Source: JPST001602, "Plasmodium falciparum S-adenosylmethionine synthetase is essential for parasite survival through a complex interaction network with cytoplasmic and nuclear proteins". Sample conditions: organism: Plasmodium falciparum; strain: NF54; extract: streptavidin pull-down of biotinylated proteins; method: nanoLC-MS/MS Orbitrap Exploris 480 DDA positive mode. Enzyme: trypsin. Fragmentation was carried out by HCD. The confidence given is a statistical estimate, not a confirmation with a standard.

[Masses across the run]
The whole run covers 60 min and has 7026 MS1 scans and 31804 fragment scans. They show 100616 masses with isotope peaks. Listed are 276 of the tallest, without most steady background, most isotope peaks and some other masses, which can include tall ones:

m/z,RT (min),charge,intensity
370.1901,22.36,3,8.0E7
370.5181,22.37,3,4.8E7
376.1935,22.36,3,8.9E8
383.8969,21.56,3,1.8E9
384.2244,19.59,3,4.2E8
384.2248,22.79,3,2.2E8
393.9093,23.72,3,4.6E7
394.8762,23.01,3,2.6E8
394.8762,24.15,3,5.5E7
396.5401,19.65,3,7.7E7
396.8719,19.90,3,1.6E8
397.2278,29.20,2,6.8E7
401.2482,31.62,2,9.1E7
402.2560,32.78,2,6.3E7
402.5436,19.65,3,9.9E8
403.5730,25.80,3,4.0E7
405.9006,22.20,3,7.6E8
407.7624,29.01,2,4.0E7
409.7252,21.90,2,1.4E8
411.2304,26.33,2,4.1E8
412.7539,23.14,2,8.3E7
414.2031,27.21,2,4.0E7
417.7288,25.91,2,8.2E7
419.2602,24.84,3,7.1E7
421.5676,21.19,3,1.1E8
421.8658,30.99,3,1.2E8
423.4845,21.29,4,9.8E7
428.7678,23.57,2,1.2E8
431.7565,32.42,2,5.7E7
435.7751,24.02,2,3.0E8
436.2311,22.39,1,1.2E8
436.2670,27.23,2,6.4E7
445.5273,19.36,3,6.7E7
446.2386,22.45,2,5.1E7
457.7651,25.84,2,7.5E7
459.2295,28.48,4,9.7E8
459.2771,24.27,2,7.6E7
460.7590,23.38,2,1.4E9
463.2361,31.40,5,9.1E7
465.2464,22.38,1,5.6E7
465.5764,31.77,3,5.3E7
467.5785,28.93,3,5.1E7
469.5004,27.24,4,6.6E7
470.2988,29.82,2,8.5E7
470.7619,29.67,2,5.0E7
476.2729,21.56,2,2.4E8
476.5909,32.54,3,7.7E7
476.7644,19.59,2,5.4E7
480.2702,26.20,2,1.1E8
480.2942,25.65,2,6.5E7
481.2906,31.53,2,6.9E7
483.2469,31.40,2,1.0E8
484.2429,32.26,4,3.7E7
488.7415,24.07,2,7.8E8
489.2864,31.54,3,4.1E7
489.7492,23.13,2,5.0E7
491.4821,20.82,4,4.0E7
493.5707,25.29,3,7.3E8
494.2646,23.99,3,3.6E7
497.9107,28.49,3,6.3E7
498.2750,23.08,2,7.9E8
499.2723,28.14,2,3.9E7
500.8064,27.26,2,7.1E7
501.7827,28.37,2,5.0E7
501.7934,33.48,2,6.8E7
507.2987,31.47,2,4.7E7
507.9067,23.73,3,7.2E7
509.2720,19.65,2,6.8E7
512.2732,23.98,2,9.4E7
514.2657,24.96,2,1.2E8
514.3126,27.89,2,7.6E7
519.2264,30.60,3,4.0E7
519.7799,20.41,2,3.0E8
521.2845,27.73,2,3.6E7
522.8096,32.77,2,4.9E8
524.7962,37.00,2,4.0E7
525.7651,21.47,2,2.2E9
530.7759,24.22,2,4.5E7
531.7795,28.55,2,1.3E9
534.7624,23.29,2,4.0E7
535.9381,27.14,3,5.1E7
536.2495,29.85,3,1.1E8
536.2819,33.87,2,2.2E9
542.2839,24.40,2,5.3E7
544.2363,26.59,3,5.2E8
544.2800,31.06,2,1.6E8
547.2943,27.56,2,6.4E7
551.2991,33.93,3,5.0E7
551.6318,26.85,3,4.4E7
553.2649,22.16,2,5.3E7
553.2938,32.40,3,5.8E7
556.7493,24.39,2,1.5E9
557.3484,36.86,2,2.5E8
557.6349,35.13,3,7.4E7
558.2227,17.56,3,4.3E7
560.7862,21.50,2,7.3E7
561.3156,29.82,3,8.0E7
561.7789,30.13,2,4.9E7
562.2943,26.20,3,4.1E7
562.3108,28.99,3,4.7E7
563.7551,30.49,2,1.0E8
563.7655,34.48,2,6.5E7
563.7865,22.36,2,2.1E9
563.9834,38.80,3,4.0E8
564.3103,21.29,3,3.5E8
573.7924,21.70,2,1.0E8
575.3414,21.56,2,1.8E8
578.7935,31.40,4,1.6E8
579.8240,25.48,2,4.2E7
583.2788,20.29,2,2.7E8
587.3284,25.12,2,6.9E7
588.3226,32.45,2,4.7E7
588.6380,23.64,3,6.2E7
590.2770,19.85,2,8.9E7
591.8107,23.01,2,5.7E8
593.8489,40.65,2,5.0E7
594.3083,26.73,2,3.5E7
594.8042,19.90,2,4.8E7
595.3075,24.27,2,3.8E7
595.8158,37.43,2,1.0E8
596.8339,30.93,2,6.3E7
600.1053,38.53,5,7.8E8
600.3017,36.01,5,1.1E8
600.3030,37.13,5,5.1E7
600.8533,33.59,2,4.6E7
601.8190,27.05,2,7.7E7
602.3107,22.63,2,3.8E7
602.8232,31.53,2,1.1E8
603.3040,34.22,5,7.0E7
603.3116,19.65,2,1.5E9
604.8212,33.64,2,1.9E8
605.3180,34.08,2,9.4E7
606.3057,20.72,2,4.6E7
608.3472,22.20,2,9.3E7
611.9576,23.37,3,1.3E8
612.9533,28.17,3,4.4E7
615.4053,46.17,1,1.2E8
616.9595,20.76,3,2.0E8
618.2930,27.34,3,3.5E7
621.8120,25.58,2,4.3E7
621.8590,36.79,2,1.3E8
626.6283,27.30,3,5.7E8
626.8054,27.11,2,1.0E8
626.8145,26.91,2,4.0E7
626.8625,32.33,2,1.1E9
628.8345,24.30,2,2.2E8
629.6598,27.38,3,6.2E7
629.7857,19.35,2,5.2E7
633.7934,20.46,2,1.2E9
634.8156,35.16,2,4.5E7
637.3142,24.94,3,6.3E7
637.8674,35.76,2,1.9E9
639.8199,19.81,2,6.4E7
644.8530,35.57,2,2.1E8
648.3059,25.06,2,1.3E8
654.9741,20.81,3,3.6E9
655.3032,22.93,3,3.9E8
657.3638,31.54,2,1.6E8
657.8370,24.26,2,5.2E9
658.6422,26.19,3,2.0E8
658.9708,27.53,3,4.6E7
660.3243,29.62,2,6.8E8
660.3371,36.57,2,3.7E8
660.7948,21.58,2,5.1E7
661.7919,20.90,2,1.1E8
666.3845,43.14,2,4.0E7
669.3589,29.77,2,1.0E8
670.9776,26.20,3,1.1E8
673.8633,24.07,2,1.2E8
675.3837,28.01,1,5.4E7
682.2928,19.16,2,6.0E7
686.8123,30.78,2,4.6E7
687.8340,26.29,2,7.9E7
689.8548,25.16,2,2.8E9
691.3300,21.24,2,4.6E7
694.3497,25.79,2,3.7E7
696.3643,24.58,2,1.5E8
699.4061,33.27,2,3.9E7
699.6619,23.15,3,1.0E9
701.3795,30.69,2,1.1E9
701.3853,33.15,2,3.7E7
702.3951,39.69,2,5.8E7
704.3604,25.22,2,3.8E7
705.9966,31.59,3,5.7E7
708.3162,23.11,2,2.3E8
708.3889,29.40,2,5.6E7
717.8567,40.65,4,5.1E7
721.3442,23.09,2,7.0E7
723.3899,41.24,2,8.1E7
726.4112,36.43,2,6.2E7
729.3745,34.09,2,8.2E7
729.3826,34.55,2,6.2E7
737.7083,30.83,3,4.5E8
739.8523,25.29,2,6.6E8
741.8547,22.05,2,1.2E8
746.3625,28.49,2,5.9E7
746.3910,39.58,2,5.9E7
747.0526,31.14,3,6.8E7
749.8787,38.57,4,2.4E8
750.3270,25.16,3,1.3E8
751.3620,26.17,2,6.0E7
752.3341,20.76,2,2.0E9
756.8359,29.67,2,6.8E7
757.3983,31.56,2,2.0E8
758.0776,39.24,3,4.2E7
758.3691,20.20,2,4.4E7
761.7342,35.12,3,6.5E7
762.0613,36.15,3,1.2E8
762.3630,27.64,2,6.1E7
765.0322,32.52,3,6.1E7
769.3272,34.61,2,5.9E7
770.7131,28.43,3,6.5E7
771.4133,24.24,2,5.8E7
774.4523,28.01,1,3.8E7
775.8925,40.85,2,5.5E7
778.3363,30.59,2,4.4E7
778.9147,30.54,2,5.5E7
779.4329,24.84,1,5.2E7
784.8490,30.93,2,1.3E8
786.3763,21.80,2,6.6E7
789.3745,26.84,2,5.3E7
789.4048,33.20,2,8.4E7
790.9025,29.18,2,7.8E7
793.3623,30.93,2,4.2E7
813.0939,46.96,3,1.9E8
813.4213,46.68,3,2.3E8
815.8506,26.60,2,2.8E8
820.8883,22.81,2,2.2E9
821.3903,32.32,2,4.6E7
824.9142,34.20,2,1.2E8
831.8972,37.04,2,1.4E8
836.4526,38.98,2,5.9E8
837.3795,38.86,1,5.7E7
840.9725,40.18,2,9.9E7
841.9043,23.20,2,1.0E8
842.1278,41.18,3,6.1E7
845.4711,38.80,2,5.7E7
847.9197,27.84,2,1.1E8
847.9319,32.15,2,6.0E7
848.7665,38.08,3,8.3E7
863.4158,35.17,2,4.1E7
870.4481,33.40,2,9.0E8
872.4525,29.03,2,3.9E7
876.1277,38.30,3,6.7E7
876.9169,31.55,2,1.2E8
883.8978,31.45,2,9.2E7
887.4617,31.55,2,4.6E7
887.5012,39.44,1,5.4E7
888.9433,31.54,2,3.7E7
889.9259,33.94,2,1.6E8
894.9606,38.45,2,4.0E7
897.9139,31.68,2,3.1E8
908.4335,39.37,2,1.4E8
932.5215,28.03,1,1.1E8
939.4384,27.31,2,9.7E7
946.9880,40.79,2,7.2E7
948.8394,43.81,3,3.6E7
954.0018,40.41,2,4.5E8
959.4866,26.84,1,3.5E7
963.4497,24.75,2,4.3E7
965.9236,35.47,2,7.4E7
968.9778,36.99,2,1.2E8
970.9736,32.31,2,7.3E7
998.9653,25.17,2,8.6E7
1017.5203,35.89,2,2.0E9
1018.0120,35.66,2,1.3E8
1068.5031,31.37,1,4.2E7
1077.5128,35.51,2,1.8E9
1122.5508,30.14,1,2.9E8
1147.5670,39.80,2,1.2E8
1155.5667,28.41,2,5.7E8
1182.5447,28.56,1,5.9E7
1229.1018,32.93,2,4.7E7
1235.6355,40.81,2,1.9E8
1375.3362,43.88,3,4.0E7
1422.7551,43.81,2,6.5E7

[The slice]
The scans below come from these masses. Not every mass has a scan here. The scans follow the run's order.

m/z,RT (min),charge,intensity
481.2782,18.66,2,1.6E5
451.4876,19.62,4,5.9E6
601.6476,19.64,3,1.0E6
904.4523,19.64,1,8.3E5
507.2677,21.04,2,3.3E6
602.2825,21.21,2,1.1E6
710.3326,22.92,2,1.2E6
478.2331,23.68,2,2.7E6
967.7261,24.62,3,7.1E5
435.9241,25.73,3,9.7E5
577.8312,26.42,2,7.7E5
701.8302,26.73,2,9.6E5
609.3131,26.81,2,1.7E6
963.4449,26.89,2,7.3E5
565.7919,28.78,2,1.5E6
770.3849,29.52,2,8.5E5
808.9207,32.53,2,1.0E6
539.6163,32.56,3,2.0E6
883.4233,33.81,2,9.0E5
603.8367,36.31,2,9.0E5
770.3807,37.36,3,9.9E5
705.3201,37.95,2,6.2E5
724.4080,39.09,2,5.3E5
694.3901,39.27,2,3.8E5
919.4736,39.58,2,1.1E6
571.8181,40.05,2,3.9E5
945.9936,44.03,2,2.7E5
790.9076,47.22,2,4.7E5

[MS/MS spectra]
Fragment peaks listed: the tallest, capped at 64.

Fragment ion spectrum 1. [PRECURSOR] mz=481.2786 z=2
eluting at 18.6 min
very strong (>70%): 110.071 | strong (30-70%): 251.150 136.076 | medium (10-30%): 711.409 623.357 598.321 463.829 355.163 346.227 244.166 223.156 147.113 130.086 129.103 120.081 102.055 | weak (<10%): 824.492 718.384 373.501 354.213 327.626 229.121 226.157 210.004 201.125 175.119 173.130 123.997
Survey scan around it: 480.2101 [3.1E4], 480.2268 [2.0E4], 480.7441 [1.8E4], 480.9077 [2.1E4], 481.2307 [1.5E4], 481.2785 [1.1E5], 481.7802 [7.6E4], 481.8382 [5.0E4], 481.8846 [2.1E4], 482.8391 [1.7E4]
Interpretation: HLLPEQPK
ID confidence: near certain, 99%
Explained peaks: 147.113: y1 +K, 244.166: y2 +P, 598.321: y5 +PEQ, 711.409: y6 +L, 824.492: y7 +L, 251.150: b2 +HL, 718.384: b6, 129.103: y1-H2O, 130.086: y1-NH3, 226.157: y2-H2O, 354.213: y3-H2O, 346.227: b3-H2O, 223.156: a2, 355.163: int. PEQ, 102.055: immonium E, 110.071: immonium H

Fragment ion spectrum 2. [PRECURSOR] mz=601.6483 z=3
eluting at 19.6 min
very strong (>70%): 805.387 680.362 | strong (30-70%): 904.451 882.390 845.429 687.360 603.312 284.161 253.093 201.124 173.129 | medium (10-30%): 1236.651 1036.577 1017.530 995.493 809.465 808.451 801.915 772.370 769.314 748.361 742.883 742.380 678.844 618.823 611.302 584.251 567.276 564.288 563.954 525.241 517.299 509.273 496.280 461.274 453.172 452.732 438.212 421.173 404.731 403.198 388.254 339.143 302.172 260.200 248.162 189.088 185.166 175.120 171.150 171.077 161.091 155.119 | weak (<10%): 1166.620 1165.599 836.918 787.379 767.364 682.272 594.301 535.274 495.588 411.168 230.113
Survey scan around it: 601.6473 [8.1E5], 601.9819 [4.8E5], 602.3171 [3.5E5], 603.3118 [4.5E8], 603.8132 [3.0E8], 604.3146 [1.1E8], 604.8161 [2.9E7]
Interpretation: ISTQHAEDIKYEQLK
ID confidence: near certain, 99%
Explained peaks: 260.200: y2 +LK, 388.254: y3 +Q, 517.299: y4 +E, 680.362: y5 +Y, 808.451: y6 +K, 404.731: y6^2, 461.274: y7^2 +I, 1036.577: y8 +D, 1165.599: y9 +E, 1236.651: y10 +A, 618.823: y10^2, 687.360: y11^2 +H, 801.915: y13^2 +TQ, 845.429: y14^2 +S, 563.954: y14^3, 201.124: b2 +IS, 302.172: b3 +T, 767.364: b7, 882.390: b8 +D, 995.493: b9 +I, 772.370: b13^2, 678.844: y11-NH3^2, 742.380: y12-H2O^2, 742.883: y12-NH3^2, 836.918: y14-NH3^2, 284.161: b3-H2O, 173.129: a2, 161.091: int. ST-CO, 171.077: int. ST-H2O, 189.088: int. ST, 230.113: int. TQ, 421.173: int. YEQ, 438.212: int. TQHA, 453.172: int. HAED, 564.288: y14^3 iso1

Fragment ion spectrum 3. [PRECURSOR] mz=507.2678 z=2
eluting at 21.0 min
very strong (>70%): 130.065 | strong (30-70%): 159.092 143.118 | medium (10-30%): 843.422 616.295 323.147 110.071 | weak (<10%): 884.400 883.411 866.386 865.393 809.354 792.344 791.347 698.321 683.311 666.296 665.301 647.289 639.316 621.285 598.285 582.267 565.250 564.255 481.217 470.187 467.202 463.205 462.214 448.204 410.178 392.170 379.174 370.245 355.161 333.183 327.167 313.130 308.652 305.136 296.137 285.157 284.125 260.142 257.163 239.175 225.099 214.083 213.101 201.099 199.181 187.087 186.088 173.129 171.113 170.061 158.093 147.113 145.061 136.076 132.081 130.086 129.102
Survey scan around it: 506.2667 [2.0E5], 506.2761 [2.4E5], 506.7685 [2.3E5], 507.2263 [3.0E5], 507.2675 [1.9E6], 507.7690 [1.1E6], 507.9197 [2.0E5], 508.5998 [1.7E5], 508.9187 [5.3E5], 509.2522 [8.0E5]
Interpretation: GIGGIPADADK
ID confidence: near certain, 99%
Explained peaks: 147.113: y1 +K, 448.204: y4 +DAD, 616.295: y6 +PA, 308.652: y6^2, 843.422: y9 +GGI, 171.113: b2 +GI, 285.157: b4 +GG, 129.102: y1-H2O, 130.086: y1-NH3, 598.285: y6-H2O, 143.118: a2, 257.163: a4, 284.125: int. PAD, 355.161: int. PADA, 470.187: int. PADAD

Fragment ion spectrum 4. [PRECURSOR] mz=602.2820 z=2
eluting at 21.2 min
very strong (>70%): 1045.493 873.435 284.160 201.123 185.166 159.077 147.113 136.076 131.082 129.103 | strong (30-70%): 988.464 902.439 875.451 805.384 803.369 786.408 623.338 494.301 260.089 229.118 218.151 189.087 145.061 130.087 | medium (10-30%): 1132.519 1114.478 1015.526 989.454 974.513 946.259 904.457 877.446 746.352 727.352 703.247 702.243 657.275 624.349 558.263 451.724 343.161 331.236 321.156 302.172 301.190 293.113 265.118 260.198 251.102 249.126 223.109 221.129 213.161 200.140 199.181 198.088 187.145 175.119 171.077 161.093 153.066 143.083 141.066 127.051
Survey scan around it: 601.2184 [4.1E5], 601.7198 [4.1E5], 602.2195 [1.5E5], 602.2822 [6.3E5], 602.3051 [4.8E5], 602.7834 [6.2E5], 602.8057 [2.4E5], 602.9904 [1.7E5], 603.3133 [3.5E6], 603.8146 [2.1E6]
Interpretation: ASGDSYEYLAK
ID confidence: near certain, 99%
Explained peaks: 147.113: y1 +K, 218.151: y2 +A, 331.236: y3 +L, 494.301: y4 +Y, 623.338: y5 +E, 786.408: y6 +Y, 873.435: y7 +S, 988.464: y8 +D, 1045.493: y9 +G, 1132.519: y10 +S, 159.077: b2 +AS, 129.103: y1-H2O, 130.087: y1-NH3, 200.140: y2-H2O, 201.123: y2-NH3, 141.066: b2-H2O, 198.088: b3-H2O, 131.082: a2, 127.051: int. SG-H2O, 145.061: int. SG, 223.109: int. SY-CO, 251.102: int. SY, 260.089: int. SGD, 265.118: int. YE-CO, 293.113: int. YE, 136.076: immonium Y

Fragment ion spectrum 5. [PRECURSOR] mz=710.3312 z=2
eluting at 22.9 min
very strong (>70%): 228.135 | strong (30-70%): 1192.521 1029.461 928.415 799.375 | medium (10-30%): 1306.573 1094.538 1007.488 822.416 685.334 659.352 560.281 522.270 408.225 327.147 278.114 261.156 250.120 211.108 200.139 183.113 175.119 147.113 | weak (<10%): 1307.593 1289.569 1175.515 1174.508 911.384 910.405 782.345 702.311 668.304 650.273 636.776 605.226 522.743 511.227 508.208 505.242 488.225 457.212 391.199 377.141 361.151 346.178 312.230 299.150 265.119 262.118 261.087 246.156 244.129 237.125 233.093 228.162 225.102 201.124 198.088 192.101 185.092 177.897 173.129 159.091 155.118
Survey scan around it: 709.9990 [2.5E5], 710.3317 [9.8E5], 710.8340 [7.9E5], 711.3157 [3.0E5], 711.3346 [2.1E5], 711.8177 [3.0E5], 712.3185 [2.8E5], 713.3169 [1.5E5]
Interpretation: INYTENYNFNK
ID confidence: near certain, 99%
Explained peaks: 147.113: y1 +K, 261.156: y2 +N, 408.225: y3 +F, 522.270: y4 +N, 685.334: y5 +Y, 799.375: y6 +N, 928.415: y7 +E, 1029.461: y8 +T, 1192.521: y9 +Y, 1306.573: y10 +N, 228.135: b2 +IN, 391.199: b3 +Y, 244.129: y2-NH3, 505.242: y4-NH3, 668.304: y5-NH3, 782.345: y6-NH3, 910.405: y7-H2O, 911.384: y7-NH3, 1174.508: y9-H2O, 1175.515: y9-NH3, 211.108: b2-NH3, 200.139: a2, 237.125: int. YT-CO, 250.120: int. NY-CO, 262.118: int. NF, 265.119: int. YT, 278.114: int. NY, 508.208: int. NYTE

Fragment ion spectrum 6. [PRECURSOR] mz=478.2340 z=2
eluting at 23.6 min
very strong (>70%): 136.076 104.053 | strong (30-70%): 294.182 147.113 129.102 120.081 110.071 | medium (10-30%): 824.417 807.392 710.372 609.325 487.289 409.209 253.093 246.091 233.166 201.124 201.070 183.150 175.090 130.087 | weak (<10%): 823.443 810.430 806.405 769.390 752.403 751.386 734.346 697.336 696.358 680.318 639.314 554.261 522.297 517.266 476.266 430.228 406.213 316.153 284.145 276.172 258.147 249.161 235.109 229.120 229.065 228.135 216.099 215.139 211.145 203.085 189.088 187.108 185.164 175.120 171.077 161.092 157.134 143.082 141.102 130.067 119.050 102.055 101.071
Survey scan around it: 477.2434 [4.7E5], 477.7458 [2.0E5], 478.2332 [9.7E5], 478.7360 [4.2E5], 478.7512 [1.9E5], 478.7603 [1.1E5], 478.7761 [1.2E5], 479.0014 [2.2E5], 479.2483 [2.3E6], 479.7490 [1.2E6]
Interpretation: MNTSIDFK
ID confidence: near certain, 99%
Explained peaks: 147.113: y1 +K, 294.182: y2 +F, 409.209: y3 +D, 522.297: y4 +I, 609.325: y5 +S, 710.372: y6 +T, 824.417: y7 +N, 246.091: b2 +MN, 129.102: y1-H2O, 130.087: y1-NH3, 276.172: y2-H2O, 806.405: y7-H2O, 807.392: y7-NH3, 229.065: b2-NH3, 161.092: int. TS-CO, 171.077: int. TS-H2O, 189.088: int. TS, 201.124: int. SI, 216.099: int. NT, 229.120: int. ID, 316.153: int. SID, 104.053: immonium M, 120.081: immonium F

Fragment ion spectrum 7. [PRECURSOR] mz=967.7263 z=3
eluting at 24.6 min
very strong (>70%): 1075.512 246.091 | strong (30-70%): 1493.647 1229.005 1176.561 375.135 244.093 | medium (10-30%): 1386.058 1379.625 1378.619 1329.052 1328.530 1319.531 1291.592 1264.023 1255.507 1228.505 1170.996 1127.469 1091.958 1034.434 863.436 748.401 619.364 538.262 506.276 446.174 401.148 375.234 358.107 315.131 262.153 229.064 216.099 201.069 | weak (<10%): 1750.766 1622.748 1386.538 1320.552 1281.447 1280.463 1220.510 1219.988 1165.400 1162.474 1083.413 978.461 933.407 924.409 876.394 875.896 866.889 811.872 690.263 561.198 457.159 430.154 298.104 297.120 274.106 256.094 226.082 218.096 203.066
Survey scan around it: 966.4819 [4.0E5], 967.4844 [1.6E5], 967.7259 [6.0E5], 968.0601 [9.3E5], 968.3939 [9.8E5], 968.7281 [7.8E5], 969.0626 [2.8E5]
Interpretation: MNEADSADSDDEKDSDTPDDELMISR
ID confidence: near certain, 99%
Explained peaks: 262.153: y2 +SR, 375.234: y3 +I, 506.276: y4 +M, 619.364: y5 +L, 748.401: y6 +E, 863.436: y7 +D, 978.461: y8 +D, 1075.512: y9 +P, 538.262: y9^2, 1176.561: y10 +T, 1291.592: y11 +D, 1378.619: y12 +S, 1493.647: y13 +D, 1750.766: y15 +EK, 875.896: y15^2, 933.407: y16^2 +D, 1034.434: y18^2 +SD, 1091.958: y19^2 +D, 1127.469: y20^2 +A, 1170.996: y21^2 +S, 1228.505: y22^2 +D, 1264.023: y23^2 +A, 1328.530: y24^2 +E, 246.091: b2 +MN, 375.135: b3 +E, 446.174: b4 +A, 561.198: b5 +D, 866.889: y15-H2O^2, 924.409: y16-H2O^2, 1162.474: y21-NH3^2, 1219.988: y22-NH3^2, 1255.507: y23-NH3^2, 1319.531: y24-H2O^2, 229.064: b2-NH3, 358.107: b3-NH3, 218.096: a2, 203.066: int. DS, 216.099: int. NE-CO, 226.082: int. NE-H2O, 244.093: int. NE, 256.094: int. ADS-H2O, 274.106: int. ADS, 297.120: int. NEA-H2O, 315.131: int. NEA, 457.159: int. PDDE, 876.394: y15^2 iso1, 1229.005: y22^2 iso1, 1379.625: y12 iso1

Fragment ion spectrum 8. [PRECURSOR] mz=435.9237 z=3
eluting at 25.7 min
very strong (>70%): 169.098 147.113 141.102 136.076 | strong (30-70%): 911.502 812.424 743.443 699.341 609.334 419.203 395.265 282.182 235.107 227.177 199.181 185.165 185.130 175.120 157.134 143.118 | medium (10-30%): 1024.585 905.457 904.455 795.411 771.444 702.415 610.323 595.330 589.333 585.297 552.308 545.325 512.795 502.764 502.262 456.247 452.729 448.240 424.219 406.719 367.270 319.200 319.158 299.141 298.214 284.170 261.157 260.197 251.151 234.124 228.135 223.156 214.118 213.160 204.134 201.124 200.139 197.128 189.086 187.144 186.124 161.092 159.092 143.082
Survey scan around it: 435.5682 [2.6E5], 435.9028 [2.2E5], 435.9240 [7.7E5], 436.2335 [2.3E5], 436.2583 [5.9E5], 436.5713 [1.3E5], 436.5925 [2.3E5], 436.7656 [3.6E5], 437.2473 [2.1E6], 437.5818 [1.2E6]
Interpretation: PALLVLNHETAK
ID confidence: near certain, 99%
Explained peaks: 147.113: y1 +K, 319.200: y3 +TA, 448.240: y4 +E, 585.297: y5 +H, 699.341: y6 +N, 812.424: y7 +L, 406.719: y7^2, 911.502: y8 +V, 456.247: y8^2, 1024.585: y9 +L, 512.795: y9^2, 169.098: b2 +PA, 282.182: b3 +L, 395.265: b4 +L, 200.139: y2-H2O, 201.124: y2-NH3, 795.411: y7-NH3, 141.102: a2, 367.270: a4, 298.214: int. ALL

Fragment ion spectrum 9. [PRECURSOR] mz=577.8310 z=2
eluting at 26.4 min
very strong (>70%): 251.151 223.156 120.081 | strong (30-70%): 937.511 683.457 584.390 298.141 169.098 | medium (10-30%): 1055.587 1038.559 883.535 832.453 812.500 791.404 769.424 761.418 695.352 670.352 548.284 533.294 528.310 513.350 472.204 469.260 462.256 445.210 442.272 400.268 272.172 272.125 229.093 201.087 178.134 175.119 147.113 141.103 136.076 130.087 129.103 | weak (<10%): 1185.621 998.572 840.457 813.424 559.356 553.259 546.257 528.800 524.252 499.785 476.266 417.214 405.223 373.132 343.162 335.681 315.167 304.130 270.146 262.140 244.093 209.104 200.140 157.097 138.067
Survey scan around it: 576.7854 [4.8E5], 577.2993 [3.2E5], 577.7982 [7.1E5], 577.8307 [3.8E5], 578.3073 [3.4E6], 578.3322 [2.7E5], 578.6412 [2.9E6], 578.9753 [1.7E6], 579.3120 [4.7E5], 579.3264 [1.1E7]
Interpretation: VGDAEVALKPR
ID confidence: near certain, 99%
Explained peaks: 175.119: y1 +R, 272.172: y2 +P, 400.268: y3 +K, 513.350: y4 +L, 584.390: y5 +A, 683.457: y6 +V, 812.500: y7 +E, 883.535: y8 +A, 442.272: y8^2, 998.572: y9 +D, 499.785: y9^2, 1055.587: y10 +G, 157.097: b2 +VG, 272.125: b3 +D, 343.162: b4 +A, 472.204: b5 +E, 1038.559: y10-NH3, 553.259: b6-H2O, 129.103: a2, 315.167: a4, 244.093: int. GDA

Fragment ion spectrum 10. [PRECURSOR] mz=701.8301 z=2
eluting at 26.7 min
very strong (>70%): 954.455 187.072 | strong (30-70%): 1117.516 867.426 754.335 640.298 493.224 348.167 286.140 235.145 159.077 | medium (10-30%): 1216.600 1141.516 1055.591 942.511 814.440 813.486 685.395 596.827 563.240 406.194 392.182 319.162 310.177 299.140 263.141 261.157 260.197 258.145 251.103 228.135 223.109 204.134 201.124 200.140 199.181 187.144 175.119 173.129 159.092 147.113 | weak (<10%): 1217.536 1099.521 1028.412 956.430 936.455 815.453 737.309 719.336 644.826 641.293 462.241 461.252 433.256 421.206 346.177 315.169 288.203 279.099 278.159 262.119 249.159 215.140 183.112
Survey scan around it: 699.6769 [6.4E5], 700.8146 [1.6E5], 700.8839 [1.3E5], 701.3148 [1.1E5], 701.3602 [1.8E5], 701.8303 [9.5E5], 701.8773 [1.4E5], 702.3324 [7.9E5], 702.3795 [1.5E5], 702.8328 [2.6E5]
Interpretation: GEVYSINFSSDGK
ID confidence: near certain, 99%
Explained peaks: 147.113: y1 +K, 204.134: y2 +G, 319.162: y3 +D, 406.194: y4 +S, 493.224: y5 +S, 640.298: y6 +F, 754.335: y7 +N, 867.426: y8 +I, 954.455: y9 +S, 1117.516: y10 +Y, 187.072: b2 +GE, 286.140: b3 +V, 737.309: y7-NH3, 159.077: a2, 258.145: a3, 173.129: int. SI-CO, 183.112: int. SI-H2O, 200.140: int. IN-CO, 201.124: int. SI, 223.109: int. YS-CO, 228.135: int. IN, 235.145: int. VY-CO, 251.103: int. YS, 262.119: int. NF, 263.141: int. VY, 315.169: int. SIN, 392.182: int. EVY

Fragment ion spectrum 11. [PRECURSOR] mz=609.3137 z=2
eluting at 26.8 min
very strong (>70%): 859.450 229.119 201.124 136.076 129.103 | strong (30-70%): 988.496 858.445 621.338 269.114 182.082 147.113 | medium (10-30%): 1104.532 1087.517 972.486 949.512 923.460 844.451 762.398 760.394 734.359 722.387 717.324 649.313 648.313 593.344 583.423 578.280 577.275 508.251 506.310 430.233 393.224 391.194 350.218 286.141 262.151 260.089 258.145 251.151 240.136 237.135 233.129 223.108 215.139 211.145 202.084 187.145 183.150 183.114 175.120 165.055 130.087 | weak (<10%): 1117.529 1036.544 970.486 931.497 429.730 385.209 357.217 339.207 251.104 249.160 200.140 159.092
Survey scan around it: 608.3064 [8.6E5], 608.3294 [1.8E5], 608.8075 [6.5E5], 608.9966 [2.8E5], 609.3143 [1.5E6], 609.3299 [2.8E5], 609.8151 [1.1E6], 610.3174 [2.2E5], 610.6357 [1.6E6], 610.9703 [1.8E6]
Interpretation: IDGVVHITNSY
ID confidence: near certain, 99%
Explained peaks: 182.082: y1 +Y, 269.114: y2 +S, 1104.532: y10, 229.119: b2 +ID, 286.141: b3 +G, 385.209: b4 +V, 621.338: b6 +VH, 949.512: b9 +ITN, 1036.544: b10 +S, 251.104: y2-H2O, 717.324: y6-NH3, 972.486: y9-NH3, 1087.517: y10-NH3, 931.497: b9-H2O, 201.124: a2, 258.145: a3, 357.217: a4, 593.344: a6, 350.218: int. VHI, 393.224: int. GVVH, 136.076: immonium Y

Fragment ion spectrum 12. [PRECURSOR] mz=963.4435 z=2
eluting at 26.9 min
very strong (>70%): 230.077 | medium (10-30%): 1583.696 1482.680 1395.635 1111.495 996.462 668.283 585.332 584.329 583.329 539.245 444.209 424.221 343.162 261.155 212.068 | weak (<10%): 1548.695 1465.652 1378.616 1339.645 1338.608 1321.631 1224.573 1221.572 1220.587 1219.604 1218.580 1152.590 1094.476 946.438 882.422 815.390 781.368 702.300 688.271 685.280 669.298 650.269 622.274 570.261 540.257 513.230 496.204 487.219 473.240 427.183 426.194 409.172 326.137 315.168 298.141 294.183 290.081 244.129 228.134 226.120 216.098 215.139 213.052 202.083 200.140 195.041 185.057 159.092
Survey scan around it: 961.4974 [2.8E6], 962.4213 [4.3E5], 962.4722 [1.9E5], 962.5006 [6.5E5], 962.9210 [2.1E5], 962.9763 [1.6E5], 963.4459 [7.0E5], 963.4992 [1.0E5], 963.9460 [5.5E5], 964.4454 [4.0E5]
Interpretation: DNITSGNIDNTLEDYNK
ID confidence: near certain, 99%
Explained peaks: 261.155: y2 +NK, 424.221: y3 +Y, 539.245: y4 +D, 668.283: y5 +E, 781.368: y6 +L, 882.422: y7 +T, 996.462: y8 +N, 1111.495: y9 +D, 1224.573: y10 +I, 1338.608: y11 +N, 1395.635: y12 +G, 1482.680: y13 +S, 1583.696: y14 +T, 230.077: b2 +DN, 343.162: b3 +I, 444.209: b4 +T, 702.300: b7 +SGN, 815.390: b8 +I, 244.129: y2-NH3, 650.269: y5-H2O, 1094.476: y9-NH3, 1378.616: y12-NH3, 1465.652: y13-NH3, 212.068: b2-H2O, 213.052: b2-NH3, 326.137: b3-NH3, 426.194: b4-H2O, 427.183: b4-NH3, 513.230: b5-H2O, 570.261: b6-H2O, 685.280: b7-NH3, 202.083: a2, 315.168: a3, 200.140: int. NI-CO, 215.139: int. IT, 216.098: int. NT, 228.134: int. NI

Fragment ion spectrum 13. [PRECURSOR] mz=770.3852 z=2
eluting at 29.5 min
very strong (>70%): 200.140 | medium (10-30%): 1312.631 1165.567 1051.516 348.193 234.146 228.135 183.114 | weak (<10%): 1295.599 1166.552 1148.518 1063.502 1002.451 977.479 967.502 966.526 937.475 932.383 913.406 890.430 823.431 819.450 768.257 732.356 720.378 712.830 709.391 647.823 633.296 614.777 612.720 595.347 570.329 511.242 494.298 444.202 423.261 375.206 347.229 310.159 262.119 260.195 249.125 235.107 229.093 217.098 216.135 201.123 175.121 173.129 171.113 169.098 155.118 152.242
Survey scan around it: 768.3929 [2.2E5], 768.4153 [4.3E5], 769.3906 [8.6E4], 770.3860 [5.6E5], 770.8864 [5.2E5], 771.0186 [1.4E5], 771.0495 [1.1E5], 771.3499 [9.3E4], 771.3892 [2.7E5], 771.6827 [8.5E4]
Interpretation: NIFNNNNNTFLSK
ID confidence: near certain, 99%
Explained peaks: 234.146: y2 +SK, 347.229: y3 +L, 494.298: y4 +F, 595.347: y5 +T, 709.391: y6 +N, 823.431: y7 +N, 937.475: y8 +N, 1051.516: y9 +N, 1165.567: y10 +N, 1312.631: y11 +F, 228.135: b2 +NI, 375.206: b3 +F, 216.135: y2-H2O, 1295.599: y11-NH3, 200.140: a2, 173.129: int. LS-CO, 183.114: int. LS-H2O, 201.123: int. LS, 229.093: int. NN, 249.125: int. TF, 262.119: int. FN, 348.193: int. FLS

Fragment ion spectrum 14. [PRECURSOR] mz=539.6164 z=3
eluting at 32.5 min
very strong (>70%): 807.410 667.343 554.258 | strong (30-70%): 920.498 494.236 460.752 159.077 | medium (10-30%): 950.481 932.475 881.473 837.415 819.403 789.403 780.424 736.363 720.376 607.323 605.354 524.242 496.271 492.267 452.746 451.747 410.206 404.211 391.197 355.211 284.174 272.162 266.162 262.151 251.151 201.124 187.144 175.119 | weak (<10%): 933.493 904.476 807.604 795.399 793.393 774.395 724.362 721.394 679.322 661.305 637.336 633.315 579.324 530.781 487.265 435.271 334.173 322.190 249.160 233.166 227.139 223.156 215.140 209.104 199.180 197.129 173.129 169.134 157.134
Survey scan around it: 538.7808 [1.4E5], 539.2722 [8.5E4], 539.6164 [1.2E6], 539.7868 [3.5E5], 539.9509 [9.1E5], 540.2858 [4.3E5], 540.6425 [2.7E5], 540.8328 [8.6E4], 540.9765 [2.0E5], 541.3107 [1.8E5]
Interpretation: HLNELETIIYESR
ID confidence: near certain, 99%
Explained peaks: 175.119: y1 +R, 262.151: y2 +S, 391.197: y3 +E, 554.258: y4 +Y, 667.343: y5 +I, 334.173: y5^2, 780.424: y6 +I, 881.473: y7 +T, 251.151: b2 +HL, 494.236: b4 +NE, 607.323: b5 +L, 736.363: b6 +E, 837.415: b7 +T, 819.403: b7-H2O, 410.206: b7-H2O^2, 223.156: a2, 579.324: a5, 187.144: int. TI-CO, 197.129: int. TI-H2O, 215.140: int. TI

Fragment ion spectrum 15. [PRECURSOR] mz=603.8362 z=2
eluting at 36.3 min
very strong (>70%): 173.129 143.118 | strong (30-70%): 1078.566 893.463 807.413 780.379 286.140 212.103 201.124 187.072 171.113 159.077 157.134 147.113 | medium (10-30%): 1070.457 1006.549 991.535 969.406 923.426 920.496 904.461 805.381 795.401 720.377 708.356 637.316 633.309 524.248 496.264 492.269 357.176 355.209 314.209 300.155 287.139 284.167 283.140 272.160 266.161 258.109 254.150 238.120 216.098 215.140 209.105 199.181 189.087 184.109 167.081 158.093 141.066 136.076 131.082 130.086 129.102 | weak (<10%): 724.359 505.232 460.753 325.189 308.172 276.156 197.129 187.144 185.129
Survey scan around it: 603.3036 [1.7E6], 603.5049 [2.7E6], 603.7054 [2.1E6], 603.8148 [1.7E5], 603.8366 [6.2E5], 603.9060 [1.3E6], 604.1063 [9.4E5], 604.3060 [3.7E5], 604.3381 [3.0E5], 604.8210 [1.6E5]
Interpretation: SIILFDEIEK
ID confidence: near certain, 99%
Explained peaks: 147.113: y1 +K, 276.156: y2 +E, 633.309: y5 +DEI, 780.379: y6 +F, 893.463: y7 +L, 1006.549: y8 +I, 201.124: b2 +SI, 314.209: b3 +I, 129.102: y1-H2O, 130.086: y1-NH3, 173.129: a2, 505.232: int. LFDE

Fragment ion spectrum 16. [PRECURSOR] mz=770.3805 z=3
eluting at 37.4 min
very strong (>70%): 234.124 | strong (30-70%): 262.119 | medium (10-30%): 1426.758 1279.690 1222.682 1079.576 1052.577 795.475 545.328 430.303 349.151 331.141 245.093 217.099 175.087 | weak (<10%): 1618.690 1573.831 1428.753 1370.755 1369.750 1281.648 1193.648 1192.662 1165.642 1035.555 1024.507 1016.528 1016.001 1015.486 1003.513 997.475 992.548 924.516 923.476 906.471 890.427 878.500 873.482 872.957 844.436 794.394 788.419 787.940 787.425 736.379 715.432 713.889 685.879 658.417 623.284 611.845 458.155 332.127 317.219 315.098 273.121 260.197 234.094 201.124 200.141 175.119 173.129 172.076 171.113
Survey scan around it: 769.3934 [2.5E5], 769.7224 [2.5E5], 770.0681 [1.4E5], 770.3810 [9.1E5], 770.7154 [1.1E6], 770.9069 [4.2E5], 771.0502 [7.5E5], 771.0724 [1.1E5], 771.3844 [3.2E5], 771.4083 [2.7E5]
Interpretation: NFSDTGNFGFGIQEHIDLGIK
ID confidence: near certain, 99%
Explained peaks: 260.197: y2 +IK, 317.219: y3 +G, 430.303: y4 +L, 545.328: y5 +D, 658.417: y6 +I, 795.475: y7 +H, 924.516: y8 +E, 1052.577: y9 +Q, 1222.682: y11 +GI, 611.845: y11^2, 1369.750: y12 +F, 1426.758: y13 +G, 713.889: y13^2, 1573.831: y14 +F, 787.425: y14^2, 844.436: y15^2 +N, 872.957: y16^2 +G, 923.476: y17^2 +T, 1024.507: y19^2 +SD, 262.119: b2 +NF, 349.151: b3 +S, 1035.555: y9-NH3, 1016.001: y19-NH3^2, 245.093: b2-NH3, 331.141: b3-H2O, 332.127: b3-NH3, 234.124: a2, 171.113: int. GI, 273.121: int. TGN, 1370.755: y12 iso1

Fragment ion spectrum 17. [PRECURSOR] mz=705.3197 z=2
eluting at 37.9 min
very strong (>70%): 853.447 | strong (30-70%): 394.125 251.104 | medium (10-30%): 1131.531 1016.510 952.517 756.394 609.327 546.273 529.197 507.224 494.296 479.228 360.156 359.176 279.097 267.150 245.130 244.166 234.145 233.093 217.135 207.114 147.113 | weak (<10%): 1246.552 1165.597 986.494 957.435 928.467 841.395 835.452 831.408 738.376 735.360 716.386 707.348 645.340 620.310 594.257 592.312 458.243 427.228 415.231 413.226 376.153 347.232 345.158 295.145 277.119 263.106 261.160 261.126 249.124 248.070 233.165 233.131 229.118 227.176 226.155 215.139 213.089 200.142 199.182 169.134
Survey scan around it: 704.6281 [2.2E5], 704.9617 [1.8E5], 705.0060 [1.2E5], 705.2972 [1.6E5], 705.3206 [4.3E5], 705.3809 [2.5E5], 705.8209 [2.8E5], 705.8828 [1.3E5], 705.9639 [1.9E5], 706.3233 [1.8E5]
Interpretation: YDDYPFDFLSK
ID confidence: near certain, 99%
Explained peaks: 147.113: y1 +K, 234.145: y2 +S, 347.232: y3 +L, 494.296: y4 +F, 609.327: y5 +D, 756.394: y6 +F, 853.447: y7 +P, 427.228: y7^2, 1016.510: y8 +Y, 1131.531: y9 +D, 1246.552: y10 +D, 279.097: b2 +YD, 394.125: b3 +D, 738.376: y6-H2O, 251.104: a2, 217.135: int. PF-CO, 233.131: int. YP-CO, 233.165: int. FL-CO, 245.130: int. PF, 261.126: int. YP, 261.160: int. FL, 360.156: int. PFD, 376.153: int. DYP, 507.224: int. PFDF, 620.310: int. PFDFL

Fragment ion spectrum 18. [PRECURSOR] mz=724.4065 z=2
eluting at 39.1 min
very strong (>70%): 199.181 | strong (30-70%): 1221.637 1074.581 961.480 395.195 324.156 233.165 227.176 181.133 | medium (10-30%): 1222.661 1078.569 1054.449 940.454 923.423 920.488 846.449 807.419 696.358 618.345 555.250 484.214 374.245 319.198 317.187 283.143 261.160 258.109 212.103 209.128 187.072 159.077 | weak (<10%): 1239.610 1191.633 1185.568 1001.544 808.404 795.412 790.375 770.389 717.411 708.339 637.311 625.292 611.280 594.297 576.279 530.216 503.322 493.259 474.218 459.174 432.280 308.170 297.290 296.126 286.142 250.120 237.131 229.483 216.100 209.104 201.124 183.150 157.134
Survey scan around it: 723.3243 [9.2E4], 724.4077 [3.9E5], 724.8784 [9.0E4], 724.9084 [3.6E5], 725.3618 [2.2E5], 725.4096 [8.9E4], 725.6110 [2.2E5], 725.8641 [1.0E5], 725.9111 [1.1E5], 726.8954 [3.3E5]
Interpretation: IIFIDEVDAIATK
ID confidence: near certain, 99%
Explained peaks: 319.198: y3 +ATK, 432.280: y4 +I, 503.322: y5 +A, 618.345: y6 +D, 717.411: y7 +V, 846.449: y8 +E, 961.480: y9 +D, 1074.581: y10 +I, 1221.637: y11 +F, 227.176: b2 +II, 374.245: b3 +F, 199.181: a2, 286.142: int. VDA, 459.174: int. DEVD

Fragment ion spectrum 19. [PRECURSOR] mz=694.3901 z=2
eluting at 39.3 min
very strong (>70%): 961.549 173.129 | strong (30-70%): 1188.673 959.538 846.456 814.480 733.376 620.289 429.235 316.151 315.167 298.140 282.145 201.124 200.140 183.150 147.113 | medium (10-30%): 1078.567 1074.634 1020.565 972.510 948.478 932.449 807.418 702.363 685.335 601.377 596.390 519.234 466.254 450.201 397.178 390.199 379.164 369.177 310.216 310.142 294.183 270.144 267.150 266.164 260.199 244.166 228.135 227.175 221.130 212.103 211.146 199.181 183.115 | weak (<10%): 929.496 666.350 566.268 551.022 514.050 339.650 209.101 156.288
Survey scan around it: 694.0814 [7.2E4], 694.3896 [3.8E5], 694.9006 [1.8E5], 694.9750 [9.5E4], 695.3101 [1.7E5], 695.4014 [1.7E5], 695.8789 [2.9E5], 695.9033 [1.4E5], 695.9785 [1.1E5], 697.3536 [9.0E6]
Interpretation: DSIILLLTENEK
ID confidence: near certain, 99%
Explained peaks: 147.113: y1 +K, 390.199: y3 +NE, 620.289: y5 +TE, 733.376: y6 +L, 846.456: y7 +L, 959.538: y8 +L, 316.151: b3 +DSI, 429.235: b4 +I, 298.140: b3-H2O

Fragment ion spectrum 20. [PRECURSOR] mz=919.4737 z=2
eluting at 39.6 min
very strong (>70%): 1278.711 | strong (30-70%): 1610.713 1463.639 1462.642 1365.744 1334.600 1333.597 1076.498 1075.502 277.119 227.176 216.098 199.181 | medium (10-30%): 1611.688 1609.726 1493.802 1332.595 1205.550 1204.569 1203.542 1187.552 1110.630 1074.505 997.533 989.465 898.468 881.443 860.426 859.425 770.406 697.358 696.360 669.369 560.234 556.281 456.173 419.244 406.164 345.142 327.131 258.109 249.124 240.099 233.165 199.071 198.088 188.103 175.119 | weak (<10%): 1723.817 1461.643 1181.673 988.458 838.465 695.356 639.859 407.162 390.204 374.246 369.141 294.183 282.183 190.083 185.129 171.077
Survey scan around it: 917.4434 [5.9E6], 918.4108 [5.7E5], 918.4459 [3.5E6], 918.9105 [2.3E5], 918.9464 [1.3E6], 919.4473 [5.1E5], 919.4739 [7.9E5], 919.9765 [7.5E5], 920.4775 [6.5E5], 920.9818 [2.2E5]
Interpretation: NTEQSPALVQTIDFFK
ID confidence: near certain, 99%
Explained peaks: 294.183: y2 +FK, 556.281: y4 +DF, 669.369: y5 +I, 770.406: y6 +T, 898.468: y7 +Q, 997.533: y8 +V, 1110.630: y9 +L, 1181.673: y10 +A, 1278.711: y11 +P, 639.859: y11^2, 1365.744: y12 +S, 1493.802: y13 +Q, 216.098: b2 +NT, 345.142: b3 +E, 560.234: b5 +QS, 881.443: y7-NH3, 198.088: b2-H2O, 199.071: b2-NH3, 327.131: b3-H2O, 456.173: b4-NH3, 188.103: a2, 282.183: int. PAL

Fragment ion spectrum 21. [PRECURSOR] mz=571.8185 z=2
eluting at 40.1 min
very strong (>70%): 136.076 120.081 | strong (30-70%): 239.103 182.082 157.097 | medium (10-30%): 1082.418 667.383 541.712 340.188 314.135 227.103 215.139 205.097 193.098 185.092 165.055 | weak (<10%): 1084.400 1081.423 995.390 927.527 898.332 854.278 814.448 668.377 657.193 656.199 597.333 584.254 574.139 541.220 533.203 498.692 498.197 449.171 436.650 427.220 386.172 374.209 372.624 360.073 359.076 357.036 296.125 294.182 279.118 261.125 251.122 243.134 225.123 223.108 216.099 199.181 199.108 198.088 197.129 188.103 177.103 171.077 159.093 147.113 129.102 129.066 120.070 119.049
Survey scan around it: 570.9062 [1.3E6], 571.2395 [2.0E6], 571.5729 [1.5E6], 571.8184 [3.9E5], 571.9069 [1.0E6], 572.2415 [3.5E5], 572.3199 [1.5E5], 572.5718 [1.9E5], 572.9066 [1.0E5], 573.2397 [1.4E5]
Interpretation: NTLFPYLFK
ID confidence: near certain, 98%
Explained peaks: 147.113: y1 +K, 294.182: y2 +F, 667.383: y5 +PYL, 814.448: y6 +F, 927.527: y7 +L, 216.099: b2 +NT, 129.102: y1-H2O, 198.088: b2-H2O, 188.103: a2, 374.209: int. PYL, 120.081: immonium F, 136.076: immonium Y

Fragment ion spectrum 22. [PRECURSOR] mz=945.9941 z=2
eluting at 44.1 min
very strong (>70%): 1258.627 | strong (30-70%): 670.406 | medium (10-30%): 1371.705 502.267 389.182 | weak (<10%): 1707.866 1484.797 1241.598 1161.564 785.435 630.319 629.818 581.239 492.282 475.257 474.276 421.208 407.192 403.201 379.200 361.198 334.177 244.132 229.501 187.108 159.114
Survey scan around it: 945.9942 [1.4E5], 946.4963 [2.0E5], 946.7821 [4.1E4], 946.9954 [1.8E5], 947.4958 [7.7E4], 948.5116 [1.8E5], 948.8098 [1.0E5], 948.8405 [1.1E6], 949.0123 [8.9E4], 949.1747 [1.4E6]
Interpretation: SVGYLLPNFDDPVIWR
ID confidence: near certain, 99%
Explained peaks: 361.198: y2 +WR, 474.276: y3 +I, 670.406: y5 +PV, 785.435: y6 +D, 1161.564: y9 +NFD, 1258.627: y10 +P, 629.818: y10^2, 1371.705: y11 +L, 1484.797: y12 +L, 187.108: b2 +SV, 244.132: b3 +G, 407.192: b4 +Y, 1241.598: y10-NH3, 389.182: b4-H2O, 502.267: b5-H2O, 159.114: a2, 379.200: a4, 334.177: int. GYL, 630.319: y10^2 iso1

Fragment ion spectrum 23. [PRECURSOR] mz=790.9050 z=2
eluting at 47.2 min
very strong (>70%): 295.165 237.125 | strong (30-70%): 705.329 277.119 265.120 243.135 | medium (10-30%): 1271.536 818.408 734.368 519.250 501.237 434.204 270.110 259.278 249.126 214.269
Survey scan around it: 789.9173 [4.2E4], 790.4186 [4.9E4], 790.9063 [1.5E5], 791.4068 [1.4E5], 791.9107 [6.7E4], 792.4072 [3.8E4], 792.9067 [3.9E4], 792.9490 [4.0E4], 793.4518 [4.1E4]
Interpretation: EFLEWINGPVTYL
ID confidence: very likely, 90%
Explained peaks: 295.165: y2 +YL, 277.119: b2 +EF, 519.250: b4 +LE, 705.329: b5 +W, 818.408: b6 +I, 501.237: b4-H2O, 249.126: a2, 237.125: int. TY-CO, 243.135: int. LE, 265.120: int. TY

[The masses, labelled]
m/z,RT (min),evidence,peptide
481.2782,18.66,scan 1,HLLPEQPK
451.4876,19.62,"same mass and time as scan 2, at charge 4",ISTQHAEDIKYEQLK
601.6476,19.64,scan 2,ISTQHAEDIKYEQLK
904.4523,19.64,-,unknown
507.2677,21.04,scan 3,GIGGIPADADK
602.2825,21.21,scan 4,ASGDSYEYLAK
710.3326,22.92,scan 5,INYTENYNFNK
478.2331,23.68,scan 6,MNTSIDFK
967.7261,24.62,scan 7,MNEADSADSDDEKDSDTPDDELMISR
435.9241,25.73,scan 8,PALLVLNHETAK
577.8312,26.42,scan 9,VGDAEVALKPR
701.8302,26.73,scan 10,GEVYSINFSSDGK
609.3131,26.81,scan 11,IDGVVHITNSY
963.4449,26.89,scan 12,DNITSGNIDNTLEDYNK
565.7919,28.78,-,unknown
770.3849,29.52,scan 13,NIFNNNNNTFLSK
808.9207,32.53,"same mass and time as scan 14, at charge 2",HLNELETIIYESR
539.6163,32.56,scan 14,HLNELETIIYESR
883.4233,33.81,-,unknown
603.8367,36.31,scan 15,SIILFDEIEK
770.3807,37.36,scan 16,NFSDTGNFGFGIQEHIDLGIK
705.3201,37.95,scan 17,YDDYPFDFLSK
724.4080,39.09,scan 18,IIFIDEVDAIATK
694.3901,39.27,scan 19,DSIILLLTENEK
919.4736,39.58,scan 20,NTEQSPALVQTIDFFK
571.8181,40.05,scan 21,NTLFPYLFK
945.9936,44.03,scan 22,SVGYLLPNFDDPVIWR
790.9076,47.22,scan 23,EFLEWINGPVTYL